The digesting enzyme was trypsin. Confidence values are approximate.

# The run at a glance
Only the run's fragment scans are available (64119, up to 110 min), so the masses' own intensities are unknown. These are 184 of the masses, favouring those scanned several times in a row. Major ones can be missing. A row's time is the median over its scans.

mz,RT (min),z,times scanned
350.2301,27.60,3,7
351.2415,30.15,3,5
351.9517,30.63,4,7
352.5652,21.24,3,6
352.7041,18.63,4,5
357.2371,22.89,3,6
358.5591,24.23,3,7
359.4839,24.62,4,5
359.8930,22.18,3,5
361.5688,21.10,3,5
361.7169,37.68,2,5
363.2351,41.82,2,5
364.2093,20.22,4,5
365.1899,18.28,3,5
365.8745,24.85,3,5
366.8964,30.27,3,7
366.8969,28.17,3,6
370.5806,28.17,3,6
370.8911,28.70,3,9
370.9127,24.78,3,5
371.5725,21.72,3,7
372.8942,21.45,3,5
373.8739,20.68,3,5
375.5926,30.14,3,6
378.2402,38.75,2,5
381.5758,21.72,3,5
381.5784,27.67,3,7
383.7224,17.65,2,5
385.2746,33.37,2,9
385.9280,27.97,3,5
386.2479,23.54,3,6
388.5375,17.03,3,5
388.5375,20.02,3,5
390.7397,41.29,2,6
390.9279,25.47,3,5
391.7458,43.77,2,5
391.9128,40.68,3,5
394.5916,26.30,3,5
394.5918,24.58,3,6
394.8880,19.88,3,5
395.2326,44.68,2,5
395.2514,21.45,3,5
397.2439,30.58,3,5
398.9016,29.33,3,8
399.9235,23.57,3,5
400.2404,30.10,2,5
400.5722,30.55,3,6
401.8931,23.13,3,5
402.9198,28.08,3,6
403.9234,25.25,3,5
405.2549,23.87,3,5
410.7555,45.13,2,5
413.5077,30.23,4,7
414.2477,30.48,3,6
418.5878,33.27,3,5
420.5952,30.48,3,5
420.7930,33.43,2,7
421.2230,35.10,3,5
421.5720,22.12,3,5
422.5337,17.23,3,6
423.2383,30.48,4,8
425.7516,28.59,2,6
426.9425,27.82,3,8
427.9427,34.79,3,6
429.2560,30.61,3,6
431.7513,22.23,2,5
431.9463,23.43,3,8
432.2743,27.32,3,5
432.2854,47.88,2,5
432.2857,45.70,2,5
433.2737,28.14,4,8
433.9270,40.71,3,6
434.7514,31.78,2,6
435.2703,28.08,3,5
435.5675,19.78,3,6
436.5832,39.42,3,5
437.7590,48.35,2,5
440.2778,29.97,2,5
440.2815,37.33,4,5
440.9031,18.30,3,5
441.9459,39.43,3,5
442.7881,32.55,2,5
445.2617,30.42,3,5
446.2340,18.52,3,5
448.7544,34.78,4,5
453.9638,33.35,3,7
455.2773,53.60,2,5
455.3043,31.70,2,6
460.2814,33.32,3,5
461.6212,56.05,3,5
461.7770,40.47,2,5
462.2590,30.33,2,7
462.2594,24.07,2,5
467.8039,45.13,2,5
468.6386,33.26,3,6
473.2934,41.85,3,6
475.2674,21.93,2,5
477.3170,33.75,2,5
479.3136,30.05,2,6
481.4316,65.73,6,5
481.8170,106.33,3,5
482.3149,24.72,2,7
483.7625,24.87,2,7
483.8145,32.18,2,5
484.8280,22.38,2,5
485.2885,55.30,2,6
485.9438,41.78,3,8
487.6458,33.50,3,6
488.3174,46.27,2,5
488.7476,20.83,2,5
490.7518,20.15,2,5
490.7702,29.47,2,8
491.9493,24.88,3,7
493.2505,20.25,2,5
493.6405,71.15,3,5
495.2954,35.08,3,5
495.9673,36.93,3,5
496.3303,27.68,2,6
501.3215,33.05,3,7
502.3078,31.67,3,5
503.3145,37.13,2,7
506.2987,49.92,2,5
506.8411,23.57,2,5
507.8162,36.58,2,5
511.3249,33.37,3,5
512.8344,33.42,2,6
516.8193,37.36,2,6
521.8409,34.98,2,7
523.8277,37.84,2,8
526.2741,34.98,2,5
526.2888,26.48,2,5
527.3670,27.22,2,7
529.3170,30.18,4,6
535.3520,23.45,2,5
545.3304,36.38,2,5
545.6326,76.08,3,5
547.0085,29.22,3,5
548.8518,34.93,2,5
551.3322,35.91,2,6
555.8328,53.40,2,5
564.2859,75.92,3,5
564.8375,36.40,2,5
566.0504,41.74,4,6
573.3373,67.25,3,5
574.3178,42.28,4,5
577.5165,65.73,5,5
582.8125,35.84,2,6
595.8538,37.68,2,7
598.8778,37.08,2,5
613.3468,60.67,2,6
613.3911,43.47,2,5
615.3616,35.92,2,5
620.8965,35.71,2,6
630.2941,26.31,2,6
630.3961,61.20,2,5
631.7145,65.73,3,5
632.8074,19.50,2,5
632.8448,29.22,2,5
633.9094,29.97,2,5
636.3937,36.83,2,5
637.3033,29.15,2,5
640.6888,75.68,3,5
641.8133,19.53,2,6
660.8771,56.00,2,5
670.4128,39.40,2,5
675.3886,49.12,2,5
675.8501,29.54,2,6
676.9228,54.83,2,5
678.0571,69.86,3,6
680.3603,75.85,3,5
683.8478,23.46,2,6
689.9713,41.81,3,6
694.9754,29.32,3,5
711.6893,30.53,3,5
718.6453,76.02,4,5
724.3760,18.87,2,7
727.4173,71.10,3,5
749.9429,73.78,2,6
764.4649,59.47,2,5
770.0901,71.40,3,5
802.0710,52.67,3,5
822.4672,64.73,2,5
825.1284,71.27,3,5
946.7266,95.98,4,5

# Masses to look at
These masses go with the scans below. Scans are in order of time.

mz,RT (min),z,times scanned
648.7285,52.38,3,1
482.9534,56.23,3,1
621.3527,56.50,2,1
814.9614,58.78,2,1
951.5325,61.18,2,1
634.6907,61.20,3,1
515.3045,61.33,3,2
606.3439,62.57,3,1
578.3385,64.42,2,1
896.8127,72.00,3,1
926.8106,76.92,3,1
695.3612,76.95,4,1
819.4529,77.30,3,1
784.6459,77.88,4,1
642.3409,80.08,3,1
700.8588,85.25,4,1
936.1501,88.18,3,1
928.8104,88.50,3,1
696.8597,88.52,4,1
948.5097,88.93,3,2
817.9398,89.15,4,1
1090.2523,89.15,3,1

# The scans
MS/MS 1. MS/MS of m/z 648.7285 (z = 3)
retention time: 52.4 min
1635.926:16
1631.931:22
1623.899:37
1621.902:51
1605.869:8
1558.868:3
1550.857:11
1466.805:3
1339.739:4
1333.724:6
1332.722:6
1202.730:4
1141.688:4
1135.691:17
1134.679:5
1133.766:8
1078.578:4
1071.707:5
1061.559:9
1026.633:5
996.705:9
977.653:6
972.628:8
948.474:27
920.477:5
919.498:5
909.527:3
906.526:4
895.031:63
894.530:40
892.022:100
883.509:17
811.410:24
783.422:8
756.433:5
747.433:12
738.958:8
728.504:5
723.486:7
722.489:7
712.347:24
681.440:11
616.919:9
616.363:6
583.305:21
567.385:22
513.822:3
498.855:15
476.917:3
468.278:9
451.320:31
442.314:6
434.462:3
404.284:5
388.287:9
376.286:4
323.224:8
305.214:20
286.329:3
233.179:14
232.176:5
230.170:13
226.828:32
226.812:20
Match: [+304.2071]-YDEVHLK[+304.2071]K[+304.2071]
How sure: firm, 99%
Interpreted peaks: y1 451.320; b5 948.474; b4 811.410; b3 712.347; y4^2+ 567.385; b2 583.305; cleaved tag 305.214; y3^2+ 498.855; b7^2+ 747.433; y6^2+ 681.440; b6 1061.559; y3 996.705; b1 468.278; y5^2+ 616.919; y7^2+ 738.958; a4 783.422; y4 1133.766; y2^2+ 442.314; a5 920.477

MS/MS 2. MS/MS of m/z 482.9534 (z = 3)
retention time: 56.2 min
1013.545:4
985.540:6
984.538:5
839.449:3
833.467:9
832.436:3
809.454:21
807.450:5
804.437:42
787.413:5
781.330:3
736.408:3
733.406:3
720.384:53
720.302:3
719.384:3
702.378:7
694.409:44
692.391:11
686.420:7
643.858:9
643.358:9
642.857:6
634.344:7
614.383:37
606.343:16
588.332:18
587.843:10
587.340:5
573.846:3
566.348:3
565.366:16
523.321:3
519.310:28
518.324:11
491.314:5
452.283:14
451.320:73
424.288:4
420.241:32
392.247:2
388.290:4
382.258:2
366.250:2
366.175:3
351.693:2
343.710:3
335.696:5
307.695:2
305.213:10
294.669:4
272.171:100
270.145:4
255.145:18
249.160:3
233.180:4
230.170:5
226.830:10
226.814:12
Match: [+304.2071]-DVSNLYK[+304.2071]
How sure: firm, 99%
Interpreted peaks: y1 451.320; b4 720.384; y2 614.383; b1 420.241; b2 519.310; b3-H2O 588.332; b3 606.343; a4 692.391; cleaved tag 305.213; b5 833.467; b4-H2O 702.378; a2 491.314; y2^2+ 307.695; a1 392.247

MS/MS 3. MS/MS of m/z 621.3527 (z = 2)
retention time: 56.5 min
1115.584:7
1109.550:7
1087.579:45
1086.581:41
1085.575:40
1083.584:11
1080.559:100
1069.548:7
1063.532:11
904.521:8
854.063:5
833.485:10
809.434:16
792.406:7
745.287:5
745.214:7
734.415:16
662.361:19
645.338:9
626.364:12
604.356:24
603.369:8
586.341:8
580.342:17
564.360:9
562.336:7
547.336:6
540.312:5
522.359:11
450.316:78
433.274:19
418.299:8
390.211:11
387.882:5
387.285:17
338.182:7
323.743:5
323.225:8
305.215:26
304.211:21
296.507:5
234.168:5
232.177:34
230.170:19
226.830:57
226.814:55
Match: [+304.2071]-QFPGVAYR
How sure: firm, 99%
Interpreted peaks: cleaved tag 305.215; b1 433.274; y6 662.361; b2 580.342; y7 809.434; b4 734.415; b5 833.485; y6-NH3 645.338; b6 904.521; y7-NH3 792.406; b2-H2O 562.336; y2 338.182

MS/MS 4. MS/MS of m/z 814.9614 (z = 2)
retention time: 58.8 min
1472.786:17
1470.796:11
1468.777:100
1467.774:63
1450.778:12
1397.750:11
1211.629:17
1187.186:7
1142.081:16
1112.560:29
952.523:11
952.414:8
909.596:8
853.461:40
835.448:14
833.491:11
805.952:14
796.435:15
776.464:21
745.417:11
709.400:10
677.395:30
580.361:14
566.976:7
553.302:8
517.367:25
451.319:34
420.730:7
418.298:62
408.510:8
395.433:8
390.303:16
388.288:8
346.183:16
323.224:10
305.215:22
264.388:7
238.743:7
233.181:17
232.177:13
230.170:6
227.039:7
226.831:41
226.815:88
Match: [+304.2071]-LVC[+57.0215]VGSEEK[+304.2071]
How sure: firm, 99%
Interpreted peaks: b1 418.298; y5 853.461; y1 451.319; b3 677.395; y7 1112.560; b2 517.367; cleaved tag 305.215; b4 776.464; y8 1211.629; a1 390.303; y4 796.435; precursor-H2O^2+ 805.952; y5-H2O 835.448; y2 580.361; y6 952.523; b5 833.491; y3 709.400

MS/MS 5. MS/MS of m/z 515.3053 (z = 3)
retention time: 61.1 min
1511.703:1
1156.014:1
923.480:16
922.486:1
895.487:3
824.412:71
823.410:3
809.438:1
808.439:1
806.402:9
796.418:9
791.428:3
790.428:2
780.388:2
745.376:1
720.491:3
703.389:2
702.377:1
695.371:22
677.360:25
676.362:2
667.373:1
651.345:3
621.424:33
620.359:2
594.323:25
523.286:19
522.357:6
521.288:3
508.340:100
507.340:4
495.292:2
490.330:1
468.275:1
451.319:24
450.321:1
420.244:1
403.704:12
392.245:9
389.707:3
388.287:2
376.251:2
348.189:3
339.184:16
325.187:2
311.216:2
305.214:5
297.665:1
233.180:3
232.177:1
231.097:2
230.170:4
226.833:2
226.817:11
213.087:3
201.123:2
Match: [+304.2071]-SMATEVIGK[+304.2071]
How sure: firm, 99%
Interpreted peaks: y2 508.340; b5 824.412; y3 621.424; b4-H2O 677.360; b3 594.323; y1 451.319; b4 695.371; b2 523.286; b6 923.480; b5-H2O 806.402; a5 796.418; b1 392.245; cleaved tag 305.214; y4 720.491; a6 895.487; int. TE-H2O 213.087; int. TE 231.097; a2 495.292; y3^2+ 311.216; a4 667.373; y2-H2O 490.330

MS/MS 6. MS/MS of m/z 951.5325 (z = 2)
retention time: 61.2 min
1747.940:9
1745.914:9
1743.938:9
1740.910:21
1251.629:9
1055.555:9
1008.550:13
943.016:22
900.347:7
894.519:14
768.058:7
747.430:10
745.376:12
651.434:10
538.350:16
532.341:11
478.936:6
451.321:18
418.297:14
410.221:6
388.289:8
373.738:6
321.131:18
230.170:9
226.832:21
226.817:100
Match: [+304.2071]-LNSQFNNEISK[+304.2071]
How sure: firm, 99%
Interpreted peaks: precursor-NH3^2+ 943.016; y1 451.321; y2 538.350; y5 894.519; b1 418.297; b6 1008.550; b2 532.341; y3 651.434; b4 747.430; b8 1251.629

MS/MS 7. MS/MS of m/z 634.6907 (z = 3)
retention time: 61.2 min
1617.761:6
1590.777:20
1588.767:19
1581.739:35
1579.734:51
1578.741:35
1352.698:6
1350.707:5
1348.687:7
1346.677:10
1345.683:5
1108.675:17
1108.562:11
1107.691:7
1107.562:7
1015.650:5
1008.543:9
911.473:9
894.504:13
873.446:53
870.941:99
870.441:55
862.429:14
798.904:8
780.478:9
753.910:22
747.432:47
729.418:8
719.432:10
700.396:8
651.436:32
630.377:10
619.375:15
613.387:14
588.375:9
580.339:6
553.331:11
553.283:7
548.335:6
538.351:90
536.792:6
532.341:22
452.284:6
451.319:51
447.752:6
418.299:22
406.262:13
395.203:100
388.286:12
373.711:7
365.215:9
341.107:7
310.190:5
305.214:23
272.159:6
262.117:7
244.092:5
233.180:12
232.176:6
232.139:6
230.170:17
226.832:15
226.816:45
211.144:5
The same neutral mass as scan 6, in a different charge state and at about the same time. The peaks in common include that scan's b1, b2, b4, b6, y1, y2 and y3.
Match: [+304.2071]-LNSQFNNEISK[+304.2071]
How sure: firm, 99%
Interpreted peaks: y2 538.351; y1 451.319; b4 747.432; y3 651.436; cleaved tag 305.214; b2 532.341; b1 418.299; b3 619.375; b5 894.504; a4 719.432; b6 1008.543; y4 780.478; b4-H2O 729.418

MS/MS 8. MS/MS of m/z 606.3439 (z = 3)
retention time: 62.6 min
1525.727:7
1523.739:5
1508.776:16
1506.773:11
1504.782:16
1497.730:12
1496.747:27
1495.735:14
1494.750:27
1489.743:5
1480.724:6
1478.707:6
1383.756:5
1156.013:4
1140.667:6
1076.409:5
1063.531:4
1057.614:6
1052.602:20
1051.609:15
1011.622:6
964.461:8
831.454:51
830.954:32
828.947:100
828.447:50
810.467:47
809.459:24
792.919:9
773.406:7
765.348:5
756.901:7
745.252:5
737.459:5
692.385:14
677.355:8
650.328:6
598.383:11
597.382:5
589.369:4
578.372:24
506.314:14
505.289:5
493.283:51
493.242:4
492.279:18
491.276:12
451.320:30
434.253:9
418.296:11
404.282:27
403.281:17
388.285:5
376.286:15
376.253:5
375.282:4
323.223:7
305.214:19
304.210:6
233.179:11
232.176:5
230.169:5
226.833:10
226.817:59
Match: [+304.2071]-EGWETGVFK[+304.2071]R
How sure: good, 90%
Interpreted peaks: cleaved tag 305.214; y9^2+ 692.385; y6^2+ 506.314; b2 491.276; b1 434.253; b6 964.461; b3 677.355; y2^2+ 304.210; y7 1140.667; y6 1011.622; y3-NH3 737.459; y9 1383.756; b7 1063.531

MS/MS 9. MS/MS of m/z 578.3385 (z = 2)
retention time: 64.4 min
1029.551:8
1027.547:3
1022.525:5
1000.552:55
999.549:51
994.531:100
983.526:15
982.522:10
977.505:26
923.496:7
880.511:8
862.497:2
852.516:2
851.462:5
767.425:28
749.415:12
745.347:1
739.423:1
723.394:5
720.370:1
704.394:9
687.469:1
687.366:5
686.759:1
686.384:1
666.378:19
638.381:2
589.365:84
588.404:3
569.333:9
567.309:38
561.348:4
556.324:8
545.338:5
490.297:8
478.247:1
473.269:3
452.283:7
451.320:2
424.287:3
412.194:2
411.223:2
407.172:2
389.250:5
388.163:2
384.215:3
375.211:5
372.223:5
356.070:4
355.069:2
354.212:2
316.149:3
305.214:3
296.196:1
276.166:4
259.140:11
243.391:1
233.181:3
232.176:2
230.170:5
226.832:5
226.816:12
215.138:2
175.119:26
Match: [+304.2071]-FDVTLTR
How sure: firm, 99%
Interpreted peaks: y5 589.365; b2 567.309; b4 767.425; y1 175.119; b3 666.378; b4-H2O 749.415; y2-NH3 259.140; y6 704.394; precursor-H2O^2+ 569.333; b5 880.511; y4 490.297; b1 452.283; y6-NH3 687.366; y3 389.250; y3-NH3 372.223; y2 276.166; cleaved tag 305.214; a1 424.287; int. DVT 316.149; y4-NH3 473.269; b5-H2O 862.497; int. TL 215.138; a5 852.516; a3 638.381; y6-H2O 686.384

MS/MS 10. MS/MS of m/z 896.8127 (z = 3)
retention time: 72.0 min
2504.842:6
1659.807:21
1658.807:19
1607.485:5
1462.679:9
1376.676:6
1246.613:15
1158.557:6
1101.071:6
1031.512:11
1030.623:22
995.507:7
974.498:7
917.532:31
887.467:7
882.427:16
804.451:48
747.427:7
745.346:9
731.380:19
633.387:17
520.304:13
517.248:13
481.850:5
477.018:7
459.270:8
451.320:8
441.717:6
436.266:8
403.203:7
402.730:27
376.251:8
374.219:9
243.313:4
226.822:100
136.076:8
Match: [+304.2071]-ASGINGILPVSEGGTGSGVTLNNNR
How sure: firm, 99%
Interpreted peaks: b6 804.451; b7 917.532; b8 1030.623; y17 isotope 1659.807; y6 731.380; y17 1658.807; b4 633.387; y13 1246.613; b3 520.304; y4 517.248; y10 1031.512; y15 1462.679; b1 376.251; b5 747.427; y8 887.467; y3 403.203; y9 974.498

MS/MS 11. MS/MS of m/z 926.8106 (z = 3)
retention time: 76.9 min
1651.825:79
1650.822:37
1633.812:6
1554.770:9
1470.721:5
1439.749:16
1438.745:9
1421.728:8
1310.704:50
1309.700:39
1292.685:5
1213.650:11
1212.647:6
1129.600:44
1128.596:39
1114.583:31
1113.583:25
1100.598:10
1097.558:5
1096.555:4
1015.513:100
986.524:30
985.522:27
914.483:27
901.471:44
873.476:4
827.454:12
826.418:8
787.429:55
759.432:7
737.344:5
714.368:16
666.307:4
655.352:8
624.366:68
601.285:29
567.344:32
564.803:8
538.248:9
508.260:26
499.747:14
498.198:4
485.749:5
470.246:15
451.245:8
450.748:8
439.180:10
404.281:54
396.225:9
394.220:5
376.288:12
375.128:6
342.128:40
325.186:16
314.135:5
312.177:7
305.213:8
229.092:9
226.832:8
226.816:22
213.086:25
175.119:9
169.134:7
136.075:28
Match: [+304.2071]-VYGYNNIPDEPVQASLIMGTHR
How sure: firm, 99%
Interpreted peaks: b6 1015.513; b3 624.366; b4 787.429; b1 404.281; y12 isotope 1310.704; b5 901.471; b7 isotope 1129.600; int. PDE 342.128; b7 1128.596; y12 1309.700; y15 1650.822; b2 567.344; y10 isotope 1114.583; y9 isotope 986.524; y5 601.285; immonium Y 136.075; y9 985.522; y8 914.483; y10 1113.583; int. PD 213.086; y13 isotope 1439.749; y6 714.368; int. NIP 325.186; y4 470.246; a1 376.288; y7 827.454; int. PDEP 439.180; a7 1100.598; y13 1438.745; int. PVQA 396.225; y1 175.119; int. NN 229.092; int. PDEPV 538.248; y12^2+ 655.352; cleaved tag 305.213; y13-NH3 1421.728; a4 759.432; y2 312.177; y11 1212.647; y10-NH3 isotope 1097.558; y12-NH3 1292.685; a5 873.476; y10-NH3 1096.555; int. PDEPVQ 666.307; int. YGYN 498.198

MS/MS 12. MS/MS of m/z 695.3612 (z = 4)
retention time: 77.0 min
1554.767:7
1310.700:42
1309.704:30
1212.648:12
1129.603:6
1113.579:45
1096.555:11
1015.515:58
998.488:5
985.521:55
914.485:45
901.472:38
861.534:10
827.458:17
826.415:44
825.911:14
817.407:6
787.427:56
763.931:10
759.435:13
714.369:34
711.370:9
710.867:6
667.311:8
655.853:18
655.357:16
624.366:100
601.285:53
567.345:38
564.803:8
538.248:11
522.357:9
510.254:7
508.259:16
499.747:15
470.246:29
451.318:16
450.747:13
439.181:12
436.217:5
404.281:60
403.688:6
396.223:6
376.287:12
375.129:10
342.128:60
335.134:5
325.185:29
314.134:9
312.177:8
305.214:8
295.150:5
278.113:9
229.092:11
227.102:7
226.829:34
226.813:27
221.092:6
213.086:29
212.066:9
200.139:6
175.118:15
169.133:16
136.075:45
Same neutral mass as scan 11, at another charge and at about the same time. The peaks in common include scan 11's y6, y7, y8, y9, y10, y11, y12 and y12^2+.
Match: [+304.2071]-VYGYNNIPDEPVQASLIMGTHR
How sure: firm, 99%
Interpreted peaks: b3 624.366; int. PDE 342.128; b1 404.281; b6 1015.515; b4 787.427; y9 985.521; y5 601.285; y8 914.485; immonium Y 136.075; y10 1113.579; y12 isotope 1310.700; b2 567.345; b5 901.472; y6 714.369; y12 1309.704; y4 470.246; int. PD 213.086; int. NIP 325.185; y12^2+ isotope 655.853; y7 827.458; y12^2+ 655.357; y1 175.118; y15^2+ 825.911; a4 759.435; int. PDEP 439.181; a1 376.287; y11 1212.648; int. PDEPV 538.248; y10-NH3 1096.555; int. NN 229.092; y13-H2O^2+ isotope 711.370; int. YN 278.113; cleaved tag 305.214; y2 312.177; int. EP 227.102; int. PVQA 396.223; y13-H2O^2+ 710.867; y15-NH3^2+ 817.407; int. YG 221.092; y2-NH3 295.150; int. GYN 335.134; b6-NH3 998.488

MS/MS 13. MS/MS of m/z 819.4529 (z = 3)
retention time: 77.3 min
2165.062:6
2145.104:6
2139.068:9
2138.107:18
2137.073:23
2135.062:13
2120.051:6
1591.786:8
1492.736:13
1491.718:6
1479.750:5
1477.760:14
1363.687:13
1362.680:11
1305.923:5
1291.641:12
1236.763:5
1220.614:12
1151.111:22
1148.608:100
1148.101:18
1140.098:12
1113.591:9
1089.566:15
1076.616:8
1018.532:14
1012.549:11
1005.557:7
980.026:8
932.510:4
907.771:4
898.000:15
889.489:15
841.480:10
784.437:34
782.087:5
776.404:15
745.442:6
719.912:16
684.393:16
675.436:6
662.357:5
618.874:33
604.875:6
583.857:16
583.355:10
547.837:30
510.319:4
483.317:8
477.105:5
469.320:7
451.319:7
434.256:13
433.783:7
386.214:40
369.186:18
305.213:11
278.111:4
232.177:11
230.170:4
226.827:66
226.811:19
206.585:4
Match: [+304.2071]-EK[+304.2071]VEAAMAELNYIPNR
How sure: firm, 99%
Interpreted peaks: y3 386.214; b9^2+ 784.437; b6^2+ 618.874; b4^2+ 547.837; y3-NH3 369.186; b7^2+ 684.393; b8^2+ 719.912; y7 889.489; b11^2+ 898.000; y9 1089.566; y6 776.404; y8 1018.532; y12 isotope 1363.687; b1 434.256; y11 1291.641; y10 1220.614; y12 1362.680; cleaved tag 305.213; b5^2+ 583.355; b3^2+ 483.317; b2^2+ 433.783; y13 1491.718; y5 662.357

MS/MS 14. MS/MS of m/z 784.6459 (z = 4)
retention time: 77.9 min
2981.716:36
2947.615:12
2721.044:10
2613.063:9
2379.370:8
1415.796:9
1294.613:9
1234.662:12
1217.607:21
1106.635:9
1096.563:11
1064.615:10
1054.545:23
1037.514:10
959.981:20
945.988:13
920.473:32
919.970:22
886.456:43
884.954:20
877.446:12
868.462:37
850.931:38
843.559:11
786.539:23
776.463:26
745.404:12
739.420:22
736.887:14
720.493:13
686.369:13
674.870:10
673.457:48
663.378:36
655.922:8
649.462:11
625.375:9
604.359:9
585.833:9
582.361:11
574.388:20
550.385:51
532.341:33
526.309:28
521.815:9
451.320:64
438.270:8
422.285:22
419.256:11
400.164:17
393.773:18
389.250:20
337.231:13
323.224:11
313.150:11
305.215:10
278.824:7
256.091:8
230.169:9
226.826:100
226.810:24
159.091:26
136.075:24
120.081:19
Match: [+304.2071]-NIMLVTEEHTNNAFYWENVHTIR
How sure: firm, 99%
Interpreted peaks: b13^2+ 886.456; b12^2+ 850.931; y7 868.462; b3 663.378; b2 532.341; y4 526.309; immonium W 159.091; b4 776.463; immonium Y 136.075; y8 1054.545; y6 739.420; y9 1217.607; b14^2+ 959.981; y3 389.250; immonium F 120.081; b10^2+ 736.887; b9^2+ 686.369; b8 1234.662; b13-H2O^2+ 877.446; b1 419.256; y8-NH3 1037.514; cleaved tag 305.215; y5 625.375

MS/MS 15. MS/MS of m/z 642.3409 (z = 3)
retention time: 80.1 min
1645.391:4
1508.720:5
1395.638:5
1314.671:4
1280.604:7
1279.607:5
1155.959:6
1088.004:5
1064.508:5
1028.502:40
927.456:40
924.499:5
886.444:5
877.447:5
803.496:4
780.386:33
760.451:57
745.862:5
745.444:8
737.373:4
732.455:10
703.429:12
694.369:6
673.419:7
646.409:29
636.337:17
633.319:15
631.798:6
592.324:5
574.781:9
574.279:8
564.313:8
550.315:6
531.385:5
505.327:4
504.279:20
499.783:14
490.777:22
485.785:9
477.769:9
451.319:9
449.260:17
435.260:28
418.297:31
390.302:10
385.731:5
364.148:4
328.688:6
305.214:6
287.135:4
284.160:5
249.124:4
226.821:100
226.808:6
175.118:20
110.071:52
Match: [+304.2071]-ILDGGHTFFESIER
How sure: firm, 99%
Interpreted peaks: b5 760.451; immonium H 110.071; y8 1028.502; y7 927.456; y6 780.386; b1 418.297; b3 646.409; b7-H2O^2+ 490.777; y4 504.279; y1 175.118; b6^2+ 449.260; precursor-H2O^3+ 636.337; y5 633.319; b7^2+ 499.783; b4 703.429; a5 732.455; a1 390.302; y9-H2O^2+ isotope 574.781; y9-H2O^2+ 574.279; b8-H2O^2+ 564.313; y11 isotope 1280.604; cleaved tag 305.214; y11-NH3^2+ 631.798; b2 531.385; y11 1279.607; y2-NH3 287.135; int. FES 364.148; int. TF 249.124

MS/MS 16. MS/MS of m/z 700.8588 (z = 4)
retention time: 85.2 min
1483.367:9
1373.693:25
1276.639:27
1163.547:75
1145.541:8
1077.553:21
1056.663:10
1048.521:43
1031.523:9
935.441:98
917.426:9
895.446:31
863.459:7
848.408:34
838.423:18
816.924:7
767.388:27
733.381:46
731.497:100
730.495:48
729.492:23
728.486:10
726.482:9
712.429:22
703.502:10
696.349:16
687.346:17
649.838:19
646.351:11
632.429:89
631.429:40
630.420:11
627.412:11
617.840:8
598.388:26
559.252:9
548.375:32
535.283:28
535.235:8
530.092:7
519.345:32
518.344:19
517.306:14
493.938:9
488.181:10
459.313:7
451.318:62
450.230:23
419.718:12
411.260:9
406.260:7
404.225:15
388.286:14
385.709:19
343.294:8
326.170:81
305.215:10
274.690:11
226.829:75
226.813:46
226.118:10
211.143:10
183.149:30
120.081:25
Match: [+304.2071]-EFDAAGISFPYPQM[+15.9949]DVNFK[+304.2071]
How sure: firm, 99%
Interpreted peaks: y1 451.318; b6 895.446; b4 767.388; y2 598.388; immonium F 120.081; y3 712.429; b8-H2O 1077.553; y8^2+ 649.838; b5 838.423; b3 696.349; cleaved tag 305.215; y8-CH4SO^2+ 617.840

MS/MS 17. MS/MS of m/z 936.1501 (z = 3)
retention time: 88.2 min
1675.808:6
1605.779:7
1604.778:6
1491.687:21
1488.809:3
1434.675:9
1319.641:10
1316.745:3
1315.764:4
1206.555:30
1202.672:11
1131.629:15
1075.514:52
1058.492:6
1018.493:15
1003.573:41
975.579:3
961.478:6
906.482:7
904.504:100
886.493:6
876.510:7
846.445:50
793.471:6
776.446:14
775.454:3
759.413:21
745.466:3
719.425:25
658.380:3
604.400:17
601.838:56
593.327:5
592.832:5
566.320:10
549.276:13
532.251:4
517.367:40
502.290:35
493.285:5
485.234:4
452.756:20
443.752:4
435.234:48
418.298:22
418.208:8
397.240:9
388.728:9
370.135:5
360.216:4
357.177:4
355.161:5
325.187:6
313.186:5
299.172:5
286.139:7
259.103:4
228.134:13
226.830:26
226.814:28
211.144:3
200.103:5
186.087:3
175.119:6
Match: [+304.2071]-IVSDGQVQALGDLMGGDSPLNPYR
How sure: firm, 99%
Interpreted peaks: b6 904.504; y10 1075.514; y7 846.445; y3 435.234; b7 1003.573; b2 517.367; y11 1206.555; b4 719.425; b1 418.298; y14 1491.687; y6 759.413; b3 604.400; y9 1018.493; b8 1131.629; b5 776.446; int. QV 228.134; y4 549.276; b9 1202.672; y12 1319.641; y13 1434.675; y3-NH3 418.208; a6 876.510; y15 isotope 1605.779; int. LGD 286.139; y8 961.478; y10-NH3 1058.492; y1 175.119; y15 1604.778; b6-H2O 886.493; int. PLN 325.187; y16 1675.808; int. QA 200.103; int. VQA 299.172; int. QAL 313.186; y4-NH3 532.251; int. ALGD 357.177; b10 1315.764; int. GQ 186.087; int. PL 211.144; a7 975.579

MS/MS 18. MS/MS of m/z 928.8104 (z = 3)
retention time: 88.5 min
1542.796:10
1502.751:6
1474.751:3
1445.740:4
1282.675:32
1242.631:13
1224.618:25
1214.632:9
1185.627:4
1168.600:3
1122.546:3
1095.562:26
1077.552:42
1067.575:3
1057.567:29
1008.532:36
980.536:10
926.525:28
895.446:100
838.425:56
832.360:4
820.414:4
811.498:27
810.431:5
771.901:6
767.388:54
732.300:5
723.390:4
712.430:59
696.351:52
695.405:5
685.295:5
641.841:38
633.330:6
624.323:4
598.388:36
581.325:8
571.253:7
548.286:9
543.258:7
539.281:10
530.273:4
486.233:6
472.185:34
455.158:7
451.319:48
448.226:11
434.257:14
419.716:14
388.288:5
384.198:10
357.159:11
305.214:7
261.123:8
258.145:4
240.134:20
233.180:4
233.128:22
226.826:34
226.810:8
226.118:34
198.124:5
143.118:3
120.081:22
Relative to scan 16, the neutral mass is about 16.00 Da lighter. The peaks in common include that scan's b3, b4, b5, b6, y1, y2 and y3. Shifted by that mass, divided by the ion's charge: scan 16's y8^2+ to 641.841.
Match: [+304.2071]-EFDAAGISFPYPQMDVNFK[+304.2071]
How sure: firm, 99%
Interpreted peaks: b6 895.446; y3 712.430; b5 838.425; b4 767.388; b3 696.351; y1 451.319; b8-H2O 1077.552; y8^2+ 641.841; y2 598.388; b7 1008.532; int. PQMD 472.185; int. PQ 226.118; y8 1282.675; y6 1057.567; y5 926.525; y4 811.498; b8 1095.562; b9-H2O 1224.618; int. PY-CO 233.128; immonium F 120.081; int. GIS-H2O 240.134; b1 434.257; b9 1242.631; int. PQM 357.159; y10 1542.796; a7 980.536; a9 1214.632; b2 581.325; int. PY 261.123; cleaved tag 305.214; int. PQMDV 571.253; y10^2+ 771.901; b11 1502.751; y8-NH3^2+ 633.330; int. PYPQ 486.233; y3-NH3 695.405; int. PQ-CO 198.124; int. PQMDVN 685.295; int. PYPQMD 732.300; a5 810.431; y9 1445.740; y7 1185.627; int. GIS 258.145; b5-H2O 820.414; a11 1474.751; y7-NH3 1168.600

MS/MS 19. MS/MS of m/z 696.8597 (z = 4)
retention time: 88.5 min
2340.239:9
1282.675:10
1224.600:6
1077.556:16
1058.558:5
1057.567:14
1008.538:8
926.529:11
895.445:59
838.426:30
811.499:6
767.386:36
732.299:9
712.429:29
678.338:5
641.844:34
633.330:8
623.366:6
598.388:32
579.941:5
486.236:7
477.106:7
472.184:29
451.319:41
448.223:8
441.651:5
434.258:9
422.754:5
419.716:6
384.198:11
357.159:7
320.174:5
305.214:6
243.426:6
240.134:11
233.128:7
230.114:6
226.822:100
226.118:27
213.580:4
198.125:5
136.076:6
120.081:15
The same neutral mass as scan 18, in a different charge state and at about the same time. The peaks in common include that scan's y1, y2, y3, y4, y5, y6, y8 and y8^2+.
Match: [+304.2071]-EFDAAGISFPYPQMDVNFK[+304.2071]
How sure: firm, 99%
Interpreted peaks: b6 895.445; y1 451.319; b4 767.386; y8^2+ 641.844; y2 598.388; b5 838.426; y3 712.429; int. PQMD 472.184; int. PQ 226.118; b8-H2O 1077.556; immonium F 120.081; y6 1057.567; y5 926.529; y8 1282.675; int. PYPQMD 732.299; b1 434.258; b7 1008.538; y8-NH3^2+ 633.330; int. PQM 357.159; int. PYPQ 486.236; cleaved tag 305.214; y4 811.499; immonium Y 136.076; int. PQ-CO 198.125; b3-H2O 678.338

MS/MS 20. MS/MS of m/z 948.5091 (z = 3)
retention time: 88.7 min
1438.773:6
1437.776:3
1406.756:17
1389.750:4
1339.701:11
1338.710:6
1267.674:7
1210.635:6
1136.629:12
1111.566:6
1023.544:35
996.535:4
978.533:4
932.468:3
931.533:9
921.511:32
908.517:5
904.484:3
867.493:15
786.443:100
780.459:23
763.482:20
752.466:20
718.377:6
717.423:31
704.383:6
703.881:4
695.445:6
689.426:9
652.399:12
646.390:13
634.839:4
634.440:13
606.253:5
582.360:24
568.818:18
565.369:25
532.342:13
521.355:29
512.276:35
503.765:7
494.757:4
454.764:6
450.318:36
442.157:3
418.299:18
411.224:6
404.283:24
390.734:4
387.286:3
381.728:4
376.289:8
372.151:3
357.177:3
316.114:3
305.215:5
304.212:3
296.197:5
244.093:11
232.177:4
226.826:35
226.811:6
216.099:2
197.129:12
Match: [+304.2071]-IFSQQDLMAVPVVDEN[+0.9840]GIMK[+304.2071]
How sure: firm, 99%
Interpreted peaks: b6 1023.544; b2 565.369; y2 582.360; b4 780.459; y4 752.466; b1 418.299; y10 1406.756; y5 867.493; b7 1136.629; b3 652.399; b8 1267.674; y10^2+ isotope 704.383; b9 1338.710; y7 1111.566; y3 695.445; int. PVVD 411.224; y8 1210.635; cleaved tag 305.215; int. VPV 296.197; b5 908.517; y6 996.535; y10^2+ 703.881; y6-H2O 978.533; int. QDL 357.177; int. QQD 372.151; b10 1437.776

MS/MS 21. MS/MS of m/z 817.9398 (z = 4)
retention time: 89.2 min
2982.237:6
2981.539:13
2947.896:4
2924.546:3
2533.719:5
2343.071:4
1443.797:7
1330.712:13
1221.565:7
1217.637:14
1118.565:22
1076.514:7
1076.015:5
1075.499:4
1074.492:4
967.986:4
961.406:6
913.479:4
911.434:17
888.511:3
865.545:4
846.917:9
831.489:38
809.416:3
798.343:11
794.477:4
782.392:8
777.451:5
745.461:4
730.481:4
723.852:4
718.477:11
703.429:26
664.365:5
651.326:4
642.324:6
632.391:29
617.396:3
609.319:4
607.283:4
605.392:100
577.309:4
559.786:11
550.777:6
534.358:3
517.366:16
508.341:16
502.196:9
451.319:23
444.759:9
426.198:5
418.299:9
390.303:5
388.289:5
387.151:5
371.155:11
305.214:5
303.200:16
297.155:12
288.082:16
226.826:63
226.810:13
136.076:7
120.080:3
Match: [+304.2071]-IVDAQGN[+0.9840]DVLIPGTDMPAQYFLPGK[+304.2071]
How sure: good, 95%
Interpreted peaks: y3 605.392; b5 831.489; b3 632.391; b4 703.429; y1 451.319; b8 1118.565; y3^2+ 303.200; b2 517.366; int. GN[+0.9840]D 288.082; y2 508.341; b9 1217.637; b10 1330.712; int. PAQ 297.155; y4 718.477; int. PGTD 371.155; int. PGTDM 502.196; b1 418.299; b11 1443.797; immonium Y 136.076; a1 390.303; cleaved tag 305.214; int. GN[+0.9840]DV 387.151; y14^2+ 913.479; y5 865.545; int. PAQYF 607.283; immonium F 120.080; b6 888.511

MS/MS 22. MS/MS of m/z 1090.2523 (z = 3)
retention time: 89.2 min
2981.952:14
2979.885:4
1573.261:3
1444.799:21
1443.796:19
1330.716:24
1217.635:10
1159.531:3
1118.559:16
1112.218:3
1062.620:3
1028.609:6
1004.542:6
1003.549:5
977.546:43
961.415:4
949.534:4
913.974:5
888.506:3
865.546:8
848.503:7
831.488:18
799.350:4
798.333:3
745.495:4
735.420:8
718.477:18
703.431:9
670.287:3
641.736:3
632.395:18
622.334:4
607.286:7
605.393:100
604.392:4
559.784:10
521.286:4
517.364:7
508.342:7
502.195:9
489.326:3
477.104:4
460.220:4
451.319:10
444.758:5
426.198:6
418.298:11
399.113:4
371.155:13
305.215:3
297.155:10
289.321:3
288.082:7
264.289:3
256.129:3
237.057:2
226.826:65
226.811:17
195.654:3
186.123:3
The same neutral mass as scan 21, in a different charge state and at about the same time. The peaks in common include that scan's b9, b10, b11, y1, y2, y3, y4 and y5.
Match: [+304.2071]-IVDAQGN[+0.9840]DVLIPGTDMPAQYFLPGK[+304.2071]
How sure: firm, 99%
Interpreted peaks: y3 605.393; b10 1330.716; b11 isotope 1444.799; b11 1443.796; b3 632.395; y4 718.477; b5 831.488; b8 1118.559; int. PGTD 371.155; b1 418.298; int. PAQ 297.155; b9 1217.635; y1 451.319; b4 703.431; int. PGTDM 502.195; y5 865.546; int. GN[+0.9840]D 288.082; b2 517.364; int. PAQYF 607.286; y2 508.342; y6 1028.609; a3 604.392; int. PAQY 460.220; b6 888.506; cleaved tag 305.215; int. PGT 256.129

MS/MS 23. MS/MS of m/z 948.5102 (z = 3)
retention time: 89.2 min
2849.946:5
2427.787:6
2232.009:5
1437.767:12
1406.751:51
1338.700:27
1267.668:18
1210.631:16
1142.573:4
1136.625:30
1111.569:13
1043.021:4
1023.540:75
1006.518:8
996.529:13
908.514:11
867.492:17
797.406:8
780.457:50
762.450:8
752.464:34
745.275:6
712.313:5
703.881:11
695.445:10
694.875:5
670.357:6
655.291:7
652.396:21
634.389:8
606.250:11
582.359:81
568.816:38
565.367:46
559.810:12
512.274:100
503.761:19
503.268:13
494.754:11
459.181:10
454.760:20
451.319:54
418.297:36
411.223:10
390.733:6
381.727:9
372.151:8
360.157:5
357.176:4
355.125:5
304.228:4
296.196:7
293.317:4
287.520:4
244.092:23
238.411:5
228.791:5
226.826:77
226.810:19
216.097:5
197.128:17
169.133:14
Same precursor as scan 20 and at about the same time. Recurring here: scan 20's y3, y4, y5, y6, y7, y8, y10 and y10^2+.
Match: [+304.2071]-IFSQQDLMAVPVVDEN[+0.9840]GIMK[+304.2071]
How sure: firm, 99%
Interpreted peaks: y2 582.359; b6 1023.540; y1 451.319; y10 1406.751; b4 780.457; b2 565.367; b1 418.297; y4 752.464; b7 1136.625; b9 1338.700; int. QD 244.092; b3 652.396; b8 1267.668; y5 867.492; int. VP 197.128; y8 1210.631; int. VP-CO 169.133; y7 1111.569; y6 996.529; b10 1437.767; y10^2+ 703.881; b5 908.514; int. PVVD 411.223; y3 695.445; int. SQQD 459.181; b3-H2O 634.389; int. QQD 372.151; b6-NH3 1006.518; b4-H2O 762.450; int. VPV 296.196; int. PVVDEN[+0.9840] 655.291; int. DLM 360.157; y10-H2O^2+ 694.875; int. SQ 216.097; int. QDL 357.176

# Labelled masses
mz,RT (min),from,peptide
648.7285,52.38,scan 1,[+304.2071]-YDEVHLK[+304.2071]K[+304.2071]
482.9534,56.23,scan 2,[+304.2071]-DVSNLYK[+304.2071]
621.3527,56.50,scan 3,[+304.2071]-QFPGVAYR
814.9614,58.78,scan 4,[+304.2071]-LVC[+57.0215]VGSEEK[+304.2071]
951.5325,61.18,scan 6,[+304.2071]-LNSQFNNEISK[+304.2071]
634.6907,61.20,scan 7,[+304.2071]-LNSQFNNEISK[+304.2071]
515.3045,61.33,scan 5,[+304.2071]-SMATEVIGK[+304.2071]
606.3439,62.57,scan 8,[+304.2071]-EGWETGVFK[+304.2071]R
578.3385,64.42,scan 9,[+304.2071]-FDVTLTR
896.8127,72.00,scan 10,[+304.2071]-ASGINGILPVSEGGTGSGVTLNNNR
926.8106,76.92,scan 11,[+304.2071]-VYGYNNIPDEPVQASLIMGTHR
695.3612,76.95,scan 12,[+304.2071]-VYGYNNIPDEPVQASLIMGTHR
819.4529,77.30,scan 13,[+304.2071]-EK[+304.2071]VEAAMAELNYIPNR
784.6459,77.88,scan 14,[+304.2071]-NIMLVTEEHTNNAFYWENVHTIR
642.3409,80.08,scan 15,[+304.2071]-ILDGGHTFFESIER
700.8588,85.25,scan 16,[+304.2071]-EFDAAGISFPYPQM[+15.9949]DVNFK[+304.2071]
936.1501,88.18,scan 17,[+304.2071]-IVSDGQVQALGDLMGGDSPLNPYR
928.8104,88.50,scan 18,[+304.2071]-EFDAAGISFPYPQMDVNFK[+304.2071]
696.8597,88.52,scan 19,[+304.2071]-EFDAAGISFPYPQMDVNFK[+304.2071]
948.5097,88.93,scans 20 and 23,[+304.2071]-IFSQQDLMAVPVVDEN[+0.9840]GIMK[+304.2071]
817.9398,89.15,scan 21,[+304.2071]-IVDAQGN[+0.9840]DVLIPGTDMPAQYFLPGK[+304.2071]
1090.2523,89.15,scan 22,[+304.2071]-IVDAQGN[+0.9840]DVLIPGTDMPAQYFLPGK[+304.2071]